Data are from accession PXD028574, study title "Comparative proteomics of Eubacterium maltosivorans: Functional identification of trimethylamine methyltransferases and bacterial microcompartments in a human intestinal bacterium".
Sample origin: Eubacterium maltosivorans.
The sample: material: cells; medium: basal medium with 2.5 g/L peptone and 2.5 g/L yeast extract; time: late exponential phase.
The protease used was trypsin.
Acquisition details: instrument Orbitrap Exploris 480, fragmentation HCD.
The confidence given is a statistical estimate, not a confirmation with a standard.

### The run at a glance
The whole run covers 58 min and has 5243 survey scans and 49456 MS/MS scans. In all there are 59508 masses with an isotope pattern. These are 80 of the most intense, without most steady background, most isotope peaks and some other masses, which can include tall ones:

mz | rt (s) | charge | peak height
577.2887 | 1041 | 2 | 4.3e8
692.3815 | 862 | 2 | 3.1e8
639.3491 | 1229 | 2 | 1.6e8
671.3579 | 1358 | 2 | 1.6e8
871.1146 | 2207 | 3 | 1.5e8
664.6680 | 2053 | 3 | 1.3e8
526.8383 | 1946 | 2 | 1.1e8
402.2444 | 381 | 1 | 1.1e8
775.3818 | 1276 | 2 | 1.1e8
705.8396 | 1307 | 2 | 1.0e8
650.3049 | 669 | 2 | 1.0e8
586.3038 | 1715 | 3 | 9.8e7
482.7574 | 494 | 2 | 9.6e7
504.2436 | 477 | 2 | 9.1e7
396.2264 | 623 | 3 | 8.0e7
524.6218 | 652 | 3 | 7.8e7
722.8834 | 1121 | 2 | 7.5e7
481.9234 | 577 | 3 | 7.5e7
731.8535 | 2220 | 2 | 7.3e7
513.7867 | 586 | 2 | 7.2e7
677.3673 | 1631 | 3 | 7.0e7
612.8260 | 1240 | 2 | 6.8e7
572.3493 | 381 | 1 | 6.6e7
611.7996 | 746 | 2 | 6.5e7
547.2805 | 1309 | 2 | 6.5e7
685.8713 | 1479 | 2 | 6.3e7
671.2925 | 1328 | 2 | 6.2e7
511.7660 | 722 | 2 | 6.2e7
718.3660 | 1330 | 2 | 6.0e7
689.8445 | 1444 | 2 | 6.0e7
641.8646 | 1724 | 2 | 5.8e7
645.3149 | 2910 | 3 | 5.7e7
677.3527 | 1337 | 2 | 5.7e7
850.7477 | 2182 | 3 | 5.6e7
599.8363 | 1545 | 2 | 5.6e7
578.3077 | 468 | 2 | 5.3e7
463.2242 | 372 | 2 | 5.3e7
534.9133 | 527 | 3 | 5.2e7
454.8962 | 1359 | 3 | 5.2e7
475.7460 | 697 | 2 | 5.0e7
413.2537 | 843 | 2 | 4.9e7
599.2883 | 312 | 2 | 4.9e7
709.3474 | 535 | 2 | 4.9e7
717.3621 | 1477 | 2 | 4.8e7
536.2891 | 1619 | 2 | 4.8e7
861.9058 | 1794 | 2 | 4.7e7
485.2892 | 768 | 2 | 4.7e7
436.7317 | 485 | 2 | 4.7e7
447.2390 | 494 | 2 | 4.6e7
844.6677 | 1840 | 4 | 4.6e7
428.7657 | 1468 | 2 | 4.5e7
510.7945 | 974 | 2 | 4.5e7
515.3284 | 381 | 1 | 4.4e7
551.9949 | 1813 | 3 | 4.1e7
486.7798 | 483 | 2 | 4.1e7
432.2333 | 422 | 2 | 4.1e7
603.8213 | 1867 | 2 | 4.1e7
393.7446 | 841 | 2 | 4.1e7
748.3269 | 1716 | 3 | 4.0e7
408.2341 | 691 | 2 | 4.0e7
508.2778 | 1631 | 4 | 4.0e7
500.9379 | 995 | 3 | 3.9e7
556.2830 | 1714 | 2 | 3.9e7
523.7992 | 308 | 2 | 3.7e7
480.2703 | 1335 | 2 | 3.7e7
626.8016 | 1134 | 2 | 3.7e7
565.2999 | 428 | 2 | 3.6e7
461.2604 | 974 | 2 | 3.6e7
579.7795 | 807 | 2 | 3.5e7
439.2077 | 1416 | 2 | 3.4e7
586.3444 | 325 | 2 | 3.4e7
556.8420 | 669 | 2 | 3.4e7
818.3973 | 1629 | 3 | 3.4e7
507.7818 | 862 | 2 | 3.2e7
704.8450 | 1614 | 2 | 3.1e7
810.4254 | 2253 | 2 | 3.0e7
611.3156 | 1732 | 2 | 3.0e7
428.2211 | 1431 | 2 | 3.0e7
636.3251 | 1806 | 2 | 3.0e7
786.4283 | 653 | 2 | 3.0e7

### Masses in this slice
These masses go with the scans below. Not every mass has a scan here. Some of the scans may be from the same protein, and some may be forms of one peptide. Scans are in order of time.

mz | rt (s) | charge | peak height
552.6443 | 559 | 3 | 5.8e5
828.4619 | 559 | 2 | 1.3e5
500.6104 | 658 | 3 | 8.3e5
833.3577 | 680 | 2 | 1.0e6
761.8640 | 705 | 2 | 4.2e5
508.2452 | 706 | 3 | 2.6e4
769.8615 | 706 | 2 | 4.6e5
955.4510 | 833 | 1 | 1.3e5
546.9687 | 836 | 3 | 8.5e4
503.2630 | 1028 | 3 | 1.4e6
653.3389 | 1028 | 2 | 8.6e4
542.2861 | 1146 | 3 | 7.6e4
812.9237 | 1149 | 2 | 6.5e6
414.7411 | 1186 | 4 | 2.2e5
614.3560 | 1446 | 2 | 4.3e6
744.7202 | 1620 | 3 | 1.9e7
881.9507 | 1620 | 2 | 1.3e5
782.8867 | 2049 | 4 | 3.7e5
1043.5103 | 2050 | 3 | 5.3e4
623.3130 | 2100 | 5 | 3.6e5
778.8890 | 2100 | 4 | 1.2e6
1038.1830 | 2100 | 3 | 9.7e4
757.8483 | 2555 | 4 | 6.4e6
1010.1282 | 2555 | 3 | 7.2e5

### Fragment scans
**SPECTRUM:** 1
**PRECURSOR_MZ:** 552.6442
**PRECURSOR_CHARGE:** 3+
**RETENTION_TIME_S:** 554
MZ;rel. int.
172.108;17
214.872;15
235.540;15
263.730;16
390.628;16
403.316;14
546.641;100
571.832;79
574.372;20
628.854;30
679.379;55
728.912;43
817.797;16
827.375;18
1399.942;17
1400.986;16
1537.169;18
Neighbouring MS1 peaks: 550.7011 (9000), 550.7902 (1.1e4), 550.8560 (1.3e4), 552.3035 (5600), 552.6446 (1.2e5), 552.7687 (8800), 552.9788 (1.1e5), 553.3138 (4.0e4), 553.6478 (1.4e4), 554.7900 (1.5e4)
Leading candidate: QAVTNPDRTVASIKR (90%)
Ions assigned: y5 (574.372), y10++ (571.832), y11++ (628.854), y12++ (679.379), y13++ (728.912), a2 (172.108), p-H2O+++ (546.641)

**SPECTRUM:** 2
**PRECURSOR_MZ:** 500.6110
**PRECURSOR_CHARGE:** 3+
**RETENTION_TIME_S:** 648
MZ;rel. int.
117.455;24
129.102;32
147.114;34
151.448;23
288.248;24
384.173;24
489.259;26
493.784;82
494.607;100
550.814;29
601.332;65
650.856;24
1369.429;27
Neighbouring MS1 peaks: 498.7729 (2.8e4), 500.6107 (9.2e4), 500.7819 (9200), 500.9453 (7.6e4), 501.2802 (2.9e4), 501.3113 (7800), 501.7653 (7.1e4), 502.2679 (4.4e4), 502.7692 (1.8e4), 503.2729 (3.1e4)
Against scan 1, this peptide measures about 156.10 Da lighter. Moved by the same mass, divided by the ion's charge: scan 1's y10++ to 493.784 (y9++ here), y11++ to 550.814 (y10++ here), y12++ to 601.332 (y11++ here), y13++ to 650.856 (y12++ here).
Leading candidate: QAVTNPDRTVASIK (90%)
Ions assigned: y1 (147.114), y9++ (493.784), y10++ (550.814), y11++ (601.332), y12++ (650.856), y1-H2O (129.102), p-H2O+++ (494.607)

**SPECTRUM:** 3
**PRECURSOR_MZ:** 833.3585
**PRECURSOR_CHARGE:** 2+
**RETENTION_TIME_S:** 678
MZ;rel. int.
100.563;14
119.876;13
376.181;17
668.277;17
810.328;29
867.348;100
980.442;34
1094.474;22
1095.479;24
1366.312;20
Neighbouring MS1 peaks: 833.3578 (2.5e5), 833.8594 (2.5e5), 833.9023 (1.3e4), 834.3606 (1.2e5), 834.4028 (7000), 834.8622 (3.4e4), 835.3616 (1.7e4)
Leading candidate: ATNGNNNLGGDDFDNK (90%)
Ions assigned: y3 (376.181), y7 (810.328), y8 (867.348), y9 (980.442), y10 (1094.474), b7-H2O (668.277), y10 13C (1095.479)

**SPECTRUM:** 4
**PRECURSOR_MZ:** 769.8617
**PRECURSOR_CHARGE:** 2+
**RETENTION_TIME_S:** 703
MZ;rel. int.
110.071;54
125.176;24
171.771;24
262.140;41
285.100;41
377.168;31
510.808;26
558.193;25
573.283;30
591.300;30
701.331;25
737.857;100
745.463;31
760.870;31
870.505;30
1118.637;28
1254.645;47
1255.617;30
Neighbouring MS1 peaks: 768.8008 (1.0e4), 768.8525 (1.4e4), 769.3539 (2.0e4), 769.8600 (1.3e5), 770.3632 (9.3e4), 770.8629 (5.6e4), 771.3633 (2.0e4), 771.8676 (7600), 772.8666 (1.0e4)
Leading candidate: HM(+15.99)GTDYKVTIDDK (99%)
Ions assigned: y2 (262.140), y3 (377.168), y5 (591.300), y11 (1254.645), y12++ (701.331), b2 (285.100), b5 (558.193), y5-H2O (573.283), p-CH4SO++ (737.857), p-H2O++ (760.870), immonium H (110.071)

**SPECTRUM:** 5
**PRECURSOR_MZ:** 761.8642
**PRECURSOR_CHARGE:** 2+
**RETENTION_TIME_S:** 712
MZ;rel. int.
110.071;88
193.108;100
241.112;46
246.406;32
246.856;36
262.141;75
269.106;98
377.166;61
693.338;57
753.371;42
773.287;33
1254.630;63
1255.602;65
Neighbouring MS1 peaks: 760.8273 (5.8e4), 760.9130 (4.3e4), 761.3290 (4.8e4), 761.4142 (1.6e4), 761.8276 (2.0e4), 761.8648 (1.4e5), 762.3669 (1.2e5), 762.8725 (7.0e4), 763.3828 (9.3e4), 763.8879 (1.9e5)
Against scan 4, this peptide measures about 16.00 Da lighter. Recurring here: that scan's y2, y3 and y11. Moved by the same mass, divided by the ion's charge: that scan's b2 to 269.106, y12++ to 693.338.
Leading candidate: HMGTDYKVTIDDK (90%)
Ions assigned: y2 (262.141), y3 (377.166), y11 (1254.630), y12++ (693.338), b2 (269.106), a2 (241.112), immonium H (110.071)

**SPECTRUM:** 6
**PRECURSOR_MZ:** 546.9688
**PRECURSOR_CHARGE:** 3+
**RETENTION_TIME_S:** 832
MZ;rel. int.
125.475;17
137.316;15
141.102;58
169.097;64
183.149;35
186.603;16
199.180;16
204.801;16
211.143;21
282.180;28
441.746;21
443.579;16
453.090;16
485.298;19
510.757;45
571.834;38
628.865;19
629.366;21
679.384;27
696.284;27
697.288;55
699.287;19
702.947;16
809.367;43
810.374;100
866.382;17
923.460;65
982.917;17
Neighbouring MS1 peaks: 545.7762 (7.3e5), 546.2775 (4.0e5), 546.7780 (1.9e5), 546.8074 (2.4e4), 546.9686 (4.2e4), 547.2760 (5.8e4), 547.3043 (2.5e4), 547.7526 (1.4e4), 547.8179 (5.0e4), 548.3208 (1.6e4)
Relative to scan 1, this peptide measures about 17.03 Da lighter. Shared peaks include scan 1's y10++, y11++ and y12++.
Leading candidate: (-17.03)-QAVTNPDRTVASIKR (60%)
Ions assigned: y10++ (571.834), y11++ (628.865), y12++ (679.384), y11++ 13C (629.366)

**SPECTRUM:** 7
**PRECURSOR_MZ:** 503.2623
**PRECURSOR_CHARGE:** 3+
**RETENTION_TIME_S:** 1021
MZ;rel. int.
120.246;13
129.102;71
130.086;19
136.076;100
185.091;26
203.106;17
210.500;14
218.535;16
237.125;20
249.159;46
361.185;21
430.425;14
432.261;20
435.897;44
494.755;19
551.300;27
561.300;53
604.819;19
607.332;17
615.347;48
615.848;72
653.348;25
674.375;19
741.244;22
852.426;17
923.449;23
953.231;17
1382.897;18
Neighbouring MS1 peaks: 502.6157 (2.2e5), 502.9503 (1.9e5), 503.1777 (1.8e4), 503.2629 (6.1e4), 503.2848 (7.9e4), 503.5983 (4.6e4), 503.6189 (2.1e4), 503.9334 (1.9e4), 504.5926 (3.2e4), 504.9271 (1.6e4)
Leading candidate: TTPSVVAFTKDGER (90%)
Ions assigned: y3 (361.185), y7 (852.426), y10++ (561.300), y11++ (604.819), y12++ (653.348), y12+++ (435.897), b2 (203.106), b2-H2O (185.091)

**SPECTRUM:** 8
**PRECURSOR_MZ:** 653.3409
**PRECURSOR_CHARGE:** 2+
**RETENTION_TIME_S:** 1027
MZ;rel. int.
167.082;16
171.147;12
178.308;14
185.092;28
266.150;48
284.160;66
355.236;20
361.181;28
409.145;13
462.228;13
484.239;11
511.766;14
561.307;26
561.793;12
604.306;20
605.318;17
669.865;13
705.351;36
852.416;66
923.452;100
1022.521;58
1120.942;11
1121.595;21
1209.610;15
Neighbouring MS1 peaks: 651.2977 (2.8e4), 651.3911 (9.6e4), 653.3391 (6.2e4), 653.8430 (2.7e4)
Against scan 7, this peptide measures about 202.10 Da lighter. The two peak together, so the shorter may have broken off the longer in the ion source. Recurring here: scan 7's y3, y7 and y10++.
Leading candidate: PSVVAFTKDGER (99%)
Ions assigned: y3 (361.181), y5 (604.306), y6 (705.351), y7 (852.416), y8 (923.452), y8++ (462.228), y9 (1022.521), y9++ (511.766), y10 (1121.595), y10++ (561.307), b2 (185.092), b3 (284.160), b2-H2O (167.082), b3-H2O (266.150)

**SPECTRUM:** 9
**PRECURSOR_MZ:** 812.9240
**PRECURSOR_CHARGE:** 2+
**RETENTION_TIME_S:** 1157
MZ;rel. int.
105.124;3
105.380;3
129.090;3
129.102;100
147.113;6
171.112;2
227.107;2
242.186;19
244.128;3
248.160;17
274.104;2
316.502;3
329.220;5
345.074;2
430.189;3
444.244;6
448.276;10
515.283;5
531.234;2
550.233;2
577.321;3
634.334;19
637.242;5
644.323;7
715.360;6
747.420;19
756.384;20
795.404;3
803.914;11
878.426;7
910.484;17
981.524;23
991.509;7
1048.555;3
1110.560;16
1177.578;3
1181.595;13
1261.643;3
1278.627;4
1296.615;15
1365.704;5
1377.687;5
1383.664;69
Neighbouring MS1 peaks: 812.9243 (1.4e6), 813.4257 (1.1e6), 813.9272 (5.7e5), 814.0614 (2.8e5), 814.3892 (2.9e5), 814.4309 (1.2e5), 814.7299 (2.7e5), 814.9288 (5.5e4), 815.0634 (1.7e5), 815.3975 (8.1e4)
Leading candidate: LKSDAEAYLGETVTK (99%)
Ions assigned: y1 (147.113), y2 (248.160), y4 (448.276), y5 (577.321), y6 (634.334), y7 (747.420), y8 (910.484), y9 (981.524), y10 (1110.560), y11 (1181.595), y12 (1296.615), y13 (1383.664), y14++ (756.384), b2 (242.186), b3 (329.220), b4 (444.244), b5 (515.283), b6 (644.323), b7 (715.360), b8 (878.426), b9 (991.509), b11 (1177.578), b12 (1278.627), b13 (1377.687), y1-H2O (129.102), p-H2O++ (803.914), LG internal (171.112), SDA internal (274.104)

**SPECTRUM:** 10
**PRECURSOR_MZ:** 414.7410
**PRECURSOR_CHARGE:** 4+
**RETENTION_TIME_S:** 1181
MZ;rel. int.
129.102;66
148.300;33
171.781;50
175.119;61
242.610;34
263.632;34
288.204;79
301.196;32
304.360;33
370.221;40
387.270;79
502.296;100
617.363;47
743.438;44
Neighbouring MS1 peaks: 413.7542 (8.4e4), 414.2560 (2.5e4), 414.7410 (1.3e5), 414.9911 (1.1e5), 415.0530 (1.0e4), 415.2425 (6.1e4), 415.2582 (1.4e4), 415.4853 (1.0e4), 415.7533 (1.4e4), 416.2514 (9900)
Leading candidate: QATKDAGKIAGLDVLR (90%)
Ions assigned: y1 (175.119), y2 (288.204), y3 (387.270), y4 (502.296), y7 (743.438), b5-H2O++ (263.632)

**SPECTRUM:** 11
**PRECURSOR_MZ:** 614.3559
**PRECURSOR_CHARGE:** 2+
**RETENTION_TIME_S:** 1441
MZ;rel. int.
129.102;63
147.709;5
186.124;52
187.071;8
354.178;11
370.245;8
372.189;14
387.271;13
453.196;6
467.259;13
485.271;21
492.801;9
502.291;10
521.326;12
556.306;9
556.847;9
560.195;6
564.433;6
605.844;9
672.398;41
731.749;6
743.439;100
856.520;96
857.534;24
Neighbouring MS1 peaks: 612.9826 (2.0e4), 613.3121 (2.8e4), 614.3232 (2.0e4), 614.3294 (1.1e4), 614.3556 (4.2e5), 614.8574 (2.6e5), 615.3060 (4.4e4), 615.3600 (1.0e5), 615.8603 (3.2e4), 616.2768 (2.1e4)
Against scan 10, the neutral mass is about 428.24 Da lighter. Shared peaks include scan 10's y3, y4 and y7.
Leading candidate: DAGKIAGLDVLR (99%)
Ions assigned: y3 (387.271), y4 (502.291), y6 (672.398), y7 (743.439), y8 (856.520), y10++ (521.326), y11++ (556.847), b2 (187.071), b4 (372.189), b5 (485.271), b6 (556.306), y3-NH3 (370.245), b4-H2O (354.178), b5-H2O (467.259), p-NH3++ (605.844), GK internal (186.124)

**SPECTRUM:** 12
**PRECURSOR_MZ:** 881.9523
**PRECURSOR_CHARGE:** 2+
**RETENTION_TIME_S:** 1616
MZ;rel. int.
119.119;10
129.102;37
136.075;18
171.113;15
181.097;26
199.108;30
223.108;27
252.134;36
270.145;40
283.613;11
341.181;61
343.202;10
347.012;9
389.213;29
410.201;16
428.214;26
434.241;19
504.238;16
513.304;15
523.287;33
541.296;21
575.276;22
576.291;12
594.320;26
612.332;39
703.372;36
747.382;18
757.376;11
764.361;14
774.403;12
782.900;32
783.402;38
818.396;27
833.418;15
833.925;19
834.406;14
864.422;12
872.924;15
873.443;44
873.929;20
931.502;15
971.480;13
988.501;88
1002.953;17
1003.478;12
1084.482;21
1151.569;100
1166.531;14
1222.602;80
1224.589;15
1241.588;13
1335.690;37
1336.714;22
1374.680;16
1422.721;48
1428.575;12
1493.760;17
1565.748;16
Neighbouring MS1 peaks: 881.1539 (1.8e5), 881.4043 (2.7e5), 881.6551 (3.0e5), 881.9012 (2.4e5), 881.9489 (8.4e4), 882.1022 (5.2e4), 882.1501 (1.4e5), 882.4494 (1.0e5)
Leading candidate: PTAASLAYGLDKADNQK (99%)
Ions assigned: y3 (389.213), y4 (504.238), y5 (575.276), y6 (703.372), y7 (818.396), y9 (988.501), y10 (1151.569), y10++ (576.291), y11 (1222.602), y12 (1335.690), y13 (1422.721), y14 (1493.760), y14++ (747.382), y15++ (782.900), y16++ (833.418), b2 (199.108), b3 (270.145), b4 (341.181), b5 (428.214), b6 (541.296), b7 (612.332), b14 (1374.680), y1-H2O (129.102), y9-NH3 (971.480), b2-H2O (181.097), b3-H2O (252.134), b5-H2O (410.201), b6-H2O (523.287), b7-H2O (594.320), b8-H2O (757.376), a2 (171.113), a6 (513.304), p-NH3++ (873.443), immonium Y (136.075), y15++ 13C (783.402), y16++ 13C (833.925)

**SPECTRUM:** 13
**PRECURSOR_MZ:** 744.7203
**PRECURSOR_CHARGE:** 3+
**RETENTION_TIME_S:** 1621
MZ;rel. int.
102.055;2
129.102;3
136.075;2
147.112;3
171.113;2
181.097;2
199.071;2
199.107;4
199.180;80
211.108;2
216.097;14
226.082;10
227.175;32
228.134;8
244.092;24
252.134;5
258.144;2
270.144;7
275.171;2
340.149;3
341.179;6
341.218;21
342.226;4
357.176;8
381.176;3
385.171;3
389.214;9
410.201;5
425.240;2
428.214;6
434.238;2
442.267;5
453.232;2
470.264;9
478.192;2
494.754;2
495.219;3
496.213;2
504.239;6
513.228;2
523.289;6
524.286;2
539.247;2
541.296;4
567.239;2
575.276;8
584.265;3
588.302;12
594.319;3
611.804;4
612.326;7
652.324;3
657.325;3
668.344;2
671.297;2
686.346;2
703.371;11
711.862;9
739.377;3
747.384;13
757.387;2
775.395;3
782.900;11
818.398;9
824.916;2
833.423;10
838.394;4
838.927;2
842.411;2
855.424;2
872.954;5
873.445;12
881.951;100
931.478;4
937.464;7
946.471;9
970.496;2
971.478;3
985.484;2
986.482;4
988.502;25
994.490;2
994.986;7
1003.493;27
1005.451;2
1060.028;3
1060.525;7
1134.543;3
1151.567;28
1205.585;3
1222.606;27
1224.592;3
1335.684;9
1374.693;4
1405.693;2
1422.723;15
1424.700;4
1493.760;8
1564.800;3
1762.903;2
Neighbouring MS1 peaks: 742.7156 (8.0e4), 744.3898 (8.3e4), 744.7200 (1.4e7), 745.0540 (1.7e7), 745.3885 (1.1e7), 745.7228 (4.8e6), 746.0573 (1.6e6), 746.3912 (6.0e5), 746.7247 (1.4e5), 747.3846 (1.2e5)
Against scan 12, this peptide measures about 469.25 Da heavier. The two peak together, so the shorter may have broken off the longer in the ion source. The peaks in common include that scan's y10, y11, y12, y13, y14, y14++, y15++ and y16++.
Leading candidate: IINEPTAASLAYGLDKADNQK (99%)
Ions assigned: y1 (147.112), y2 (275.171), y3 (389.214), y4 (504.239), y5 (575.276), y6 (703.371), y7 (818.398), y8 (931.478), y9 (988.502), y9++ (494.754), y10 (1151.567), y11 (1222.606), y11++ (611.804), y12 (1335.684), y12++ (668.344), y13 (1422.723), y13++ (711.862), y14 (1493.760), y14++ (747.384), y15 (1564.800), y15++ (782.900), y16++ (833.423), y17 (1762.903), y17++ (881.951), y18++ (946.471), y19++ (1003.493), y20++ (1060.028), b2 (227.175), b3 (341.218), b4 (470.264), y1-H2O (129.102), y2-NH3 (258.144), y6-NH3 (686.346), y9-H2O (970.496), y9-NH3 (971.478), y10-NH3 (1134.543), y11-NH3 (1205.585), y13-NH3 (1405.693), y16-NH3++ (824.916), y17-H2O++ (872.954), y17-NH3++ (873.445), y18-H2O++ (937.464), y19-H2O++ (994.490), y19-NH3++ (994.986), b4-NH3 (453.232), a2 (199.180), a4 (442.267), GL internal (171.113), PT-H2O internal (181.097), PT internal (199.107), NE-CO internal (216.097), NE-H2O internal (226.082), IN internal (228.134), NE internal (244.092), PTA-H2O internal (252.134), PTA internal (270.144), PTAA internal (341.179), INE internal (357.176), PTAAS internal (428.214), PTAASL internal (541.296), immonium E (102.055), immonium Y (136.075), y20++ 13C (1060.525)

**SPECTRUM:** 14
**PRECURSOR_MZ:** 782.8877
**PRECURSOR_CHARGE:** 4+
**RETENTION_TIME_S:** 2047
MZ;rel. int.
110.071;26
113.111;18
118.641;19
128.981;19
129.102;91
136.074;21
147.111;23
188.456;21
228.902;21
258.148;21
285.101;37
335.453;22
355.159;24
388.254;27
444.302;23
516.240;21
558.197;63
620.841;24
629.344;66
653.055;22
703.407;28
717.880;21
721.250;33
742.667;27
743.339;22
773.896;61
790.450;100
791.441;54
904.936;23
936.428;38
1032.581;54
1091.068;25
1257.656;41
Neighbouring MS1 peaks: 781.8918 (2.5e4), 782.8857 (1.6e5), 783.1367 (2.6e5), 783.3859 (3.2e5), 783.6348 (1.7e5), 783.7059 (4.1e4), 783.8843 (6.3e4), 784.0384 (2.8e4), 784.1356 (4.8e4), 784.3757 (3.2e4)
Leading candidate: HM(+15.99)GTDYKVTIDDKSYTPQEISAMILQK (90%)
Ions assigned: y1 (147.111), y3 (388.254), y6 (703.407), y7 (790.450), y9 (1032.581), y11++ (629.344), y19++ (1091.068), b2 (285.101), b5 (558.197), b6 (721.250), b16++ (936.428), b19+++ (742.667), y1-H2O (129.102), y2-NH3 (258.148), y11-NH3++ (620.841), b9-H2O++ (516.240), PQE internal (355.159), immonium H (110.071), immonium Y (136.074)

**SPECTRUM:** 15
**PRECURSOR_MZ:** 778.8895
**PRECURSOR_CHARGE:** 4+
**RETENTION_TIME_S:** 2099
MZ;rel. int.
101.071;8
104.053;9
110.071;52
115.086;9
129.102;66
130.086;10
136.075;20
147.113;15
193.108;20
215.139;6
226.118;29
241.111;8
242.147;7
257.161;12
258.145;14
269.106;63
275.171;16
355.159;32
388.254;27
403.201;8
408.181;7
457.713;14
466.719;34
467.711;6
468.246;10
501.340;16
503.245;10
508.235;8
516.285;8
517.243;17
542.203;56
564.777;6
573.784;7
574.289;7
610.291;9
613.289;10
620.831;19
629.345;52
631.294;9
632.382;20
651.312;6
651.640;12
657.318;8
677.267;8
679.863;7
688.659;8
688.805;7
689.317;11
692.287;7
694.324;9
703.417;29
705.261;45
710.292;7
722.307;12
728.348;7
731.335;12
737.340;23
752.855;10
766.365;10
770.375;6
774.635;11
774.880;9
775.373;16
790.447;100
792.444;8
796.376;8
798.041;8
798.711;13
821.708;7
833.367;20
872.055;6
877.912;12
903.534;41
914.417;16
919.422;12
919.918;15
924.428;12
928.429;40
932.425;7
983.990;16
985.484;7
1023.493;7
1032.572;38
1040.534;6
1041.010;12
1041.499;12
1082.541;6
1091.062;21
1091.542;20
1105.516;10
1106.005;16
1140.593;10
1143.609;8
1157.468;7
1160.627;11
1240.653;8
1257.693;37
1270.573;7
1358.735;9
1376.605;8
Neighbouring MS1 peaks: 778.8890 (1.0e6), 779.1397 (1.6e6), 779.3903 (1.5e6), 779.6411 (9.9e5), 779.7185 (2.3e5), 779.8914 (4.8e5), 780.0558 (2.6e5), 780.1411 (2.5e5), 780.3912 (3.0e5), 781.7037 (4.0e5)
Compared with scan 14, this peptide measures about 15.99 Da lighter. Recurring here: that scan's y1, y3, y6, y7, y9, y11++ and y19++. Shifted by that mass, divided by the ion's charge: that scan's b2 to 269.106, b5 to 542.203, b6 to 705.261, b16++ to 928.429, b19+++ to 737.340.
Leading candidate: HMGTDYKVTIDDKSYTPQEISAMILQK (99%)
Ions assigned: y1 (147.113), y2 (275.171), y3 (388.254), y4 (501.340), y5 (632.382), y6 (703.417), y7 (790.447), y8 (903.534), y9 (1032.572), y10 (1160.627), y11 (1257.693), y11++ (629.345), y12 (1358.735), y12++ (679.863), y17++ (983.990), y18++ (1040.534), y19++ (1091.062), y20++ (1140.593), b2 (269.106), b5 (542.203), b6 (705.261), b7 (833.367), b8 (932.425), b8++ (466.719), b9++ (517.243), b10++ (573.784), b11++ (631.294), b12 (1376.605), b12++ (688.805), b13++ (752.855), b14++ (796.376), b15++ (877.912), b16++ (928.429), b17+++ (651.640), b18+++ (694.324), b19++ (1105.516), b19+++ (737.340), y1-H2O (129.102), y1-NH3 (130.086), y2-H2O (257.161), y2-NH3 (258.145), y10-NH3 (1143.609), y11-NH3 (1240.653), y11-NH3++ (620.831), y19-NH3++ (1082.541), b7-H2O++ (408.181), b8-H2O (914.417), b8-H2O++ (457.713), b9-H2O++ (508.235), b10-H2O++ (564.777), b16-H2O++ (919.422), b16-NH3++ (919.918), a2 (241.111), a6 (677.267), p-NH3++++ (774.635), TI internal (215.139), PQ internal (226.118), LQ internal (242.147), PQE internal (355.159), ISAM internal (403.201), PQEI internal (468.246), immonium Q (101.071), immonium M (104.053), immonium H (110.071), immonium Y (136.075), b10++ 13C (574.289), p-NH3++++ 13C (774.880)

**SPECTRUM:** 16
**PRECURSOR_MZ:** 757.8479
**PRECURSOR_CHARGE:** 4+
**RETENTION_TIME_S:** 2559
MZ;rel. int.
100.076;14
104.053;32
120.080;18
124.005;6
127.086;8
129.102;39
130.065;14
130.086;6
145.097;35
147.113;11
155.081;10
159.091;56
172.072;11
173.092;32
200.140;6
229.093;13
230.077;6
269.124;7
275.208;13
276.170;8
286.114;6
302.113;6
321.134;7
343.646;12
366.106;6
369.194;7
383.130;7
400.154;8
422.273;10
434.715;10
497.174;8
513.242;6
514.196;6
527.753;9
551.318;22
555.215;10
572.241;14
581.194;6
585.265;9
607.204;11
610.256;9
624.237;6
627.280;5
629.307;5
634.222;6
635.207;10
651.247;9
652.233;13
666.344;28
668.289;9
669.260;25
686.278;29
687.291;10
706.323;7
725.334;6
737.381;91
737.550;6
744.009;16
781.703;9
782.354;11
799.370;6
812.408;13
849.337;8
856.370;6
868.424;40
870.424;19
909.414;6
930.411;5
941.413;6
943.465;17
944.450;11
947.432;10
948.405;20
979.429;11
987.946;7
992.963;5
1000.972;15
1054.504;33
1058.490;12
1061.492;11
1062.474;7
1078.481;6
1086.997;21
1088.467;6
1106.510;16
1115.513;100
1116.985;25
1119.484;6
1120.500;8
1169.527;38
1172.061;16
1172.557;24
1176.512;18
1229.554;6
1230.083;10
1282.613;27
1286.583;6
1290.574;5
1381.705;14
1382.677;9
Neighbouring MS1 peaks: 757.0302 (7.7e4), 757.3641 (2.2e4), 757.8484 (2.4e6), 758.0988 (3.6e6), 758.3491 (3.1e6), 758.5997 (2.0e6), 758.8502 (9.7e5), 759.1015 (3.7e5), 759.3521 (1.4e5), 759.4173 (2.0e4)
Leading candidate: ATNGNNNLGGDDFDNKVIDWMADEFKK (99%)
Ions assigned: y1 (147.113), y2 (275.208), y3 (422.273), y4 (551.318), y5 (666.344), y6 (737.381), y6++ (369.194), y7 (868.424), y7++ (434.715), y8 (1054.504), y8++ (527.753), y9 (1169.527), y9++ (585.265), y10 (1282.613), y13++ (812.408), y15++ (943.465), y15+++ (629.307), y16++ (1000.972), y17++ (1058.490), y18++ (1086.997), y19++ (1115.513), y19+++ (744.009), y20++ (1172.061), y20+++ (781.703), b2 (173.092), b6 (572.241), b7 (686.278), b8 (799.370), b19++ (987.946), y1-H2O (129.102), y1-NH3 (130.086), y18-NH3++ (1078.481), y19-H2O++ (1106.510), b2-H2O (155.081), b3-H2O (269.124), b6-NH3 (555.215), b7-NH3 (669.260), b19-NH3++ (979.429), a2 (145.097), NG internal (172.072), NN internal (229.093), DN internal (230.077), FK internal (276.170), NGN internal (286.114), DW internal (302.113), NGNN internal (400.154), immonium M (104.053), immonium F (120.080), immonium W (159.091), y20++ 13C (1172.557)

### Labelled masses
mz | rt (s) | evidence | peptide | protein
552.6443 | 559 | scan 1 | QAVTNPDRTVASIKR | dnaK
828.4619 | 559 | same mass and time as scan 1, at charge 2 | QAVTNPDRTVASIKR | dnaK
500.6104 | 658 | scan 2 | QAVTNPDRTVASIK | dnaK
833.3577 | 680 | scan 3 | ATNGNNNLGGDDFDNK | dnaK
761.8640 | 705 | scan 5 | HMGTDYKVTIDDK | dnaK
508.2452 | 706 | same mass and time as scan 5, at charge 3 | HMGTDYKVTIDDK | dnaK
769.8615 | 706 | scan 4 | HM(+15.99)GTDYKVTIDDK | dnaK
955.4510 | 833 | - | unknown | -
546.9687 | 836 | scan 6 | (-17.03)-QAVTNPDRTVASIKR (uncertain) | dnaK, if the peptide is right
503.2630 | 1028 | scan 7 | TTPSVVAFTKDGER | dnaK
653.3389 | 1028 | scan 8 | PSVVAFTKDGER | dnaK
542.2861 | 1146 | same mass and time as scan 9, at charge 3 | LKSDAEAYLGETVTK | dnaK
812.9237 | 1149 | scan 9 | LKSDAEAYLGETVTK | dnaK
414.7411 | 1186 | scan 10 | QATKDAGKIAGLDVLR | dnaK
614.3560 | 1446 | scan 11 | DAGKIAGLDVLR | dnaK
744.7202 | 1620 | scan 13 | IINEPTAASLAYGLDKADNQK | dnaK
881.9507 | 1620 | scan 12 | PTAASLAYGLDKADNQK | dnaK
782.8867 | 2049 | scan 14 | HM(+15.99)GTDYKVTIDDKSYTPQEISAMILQK | dnaK
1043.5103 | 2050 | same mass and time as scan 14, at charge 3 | HM(+15.99)GTDYKVTIDDKSYTPQEISAMILQK | dnaK
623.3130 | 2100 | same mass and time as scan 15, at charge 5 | HMGTDYKVTIDDKSYTPQEISAMILQK | dnaK
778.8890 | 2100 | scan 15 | HMGTDYKVTIDDKSYTPQEISAMILQK | dnaK
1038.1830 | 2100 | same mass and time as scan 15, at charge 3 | HMGTDYKVTIDDKSYTPQEISAMILQK | dnaK
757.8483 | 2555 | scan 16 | ATNGNNNLGGDDFDNKVIDWMADEFKK | dnaK
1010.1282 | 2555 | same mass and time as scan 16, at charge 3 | ATNGNNNLGGDDFDNKVIDWMADEFKK | dnaK

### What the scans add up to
- Scans 1, 2, 3, 4, 5, 7, 8, 9, 10, 11, 12, 13, 14, 15 and 16: 13 peptides of Chaperone protein DnaK (dnaK, A0A4P9CEY8). These scans cover residues 37-50, 59-115, 130-166 and 193-219 of its 611 residues. Scan 6 may belong here too.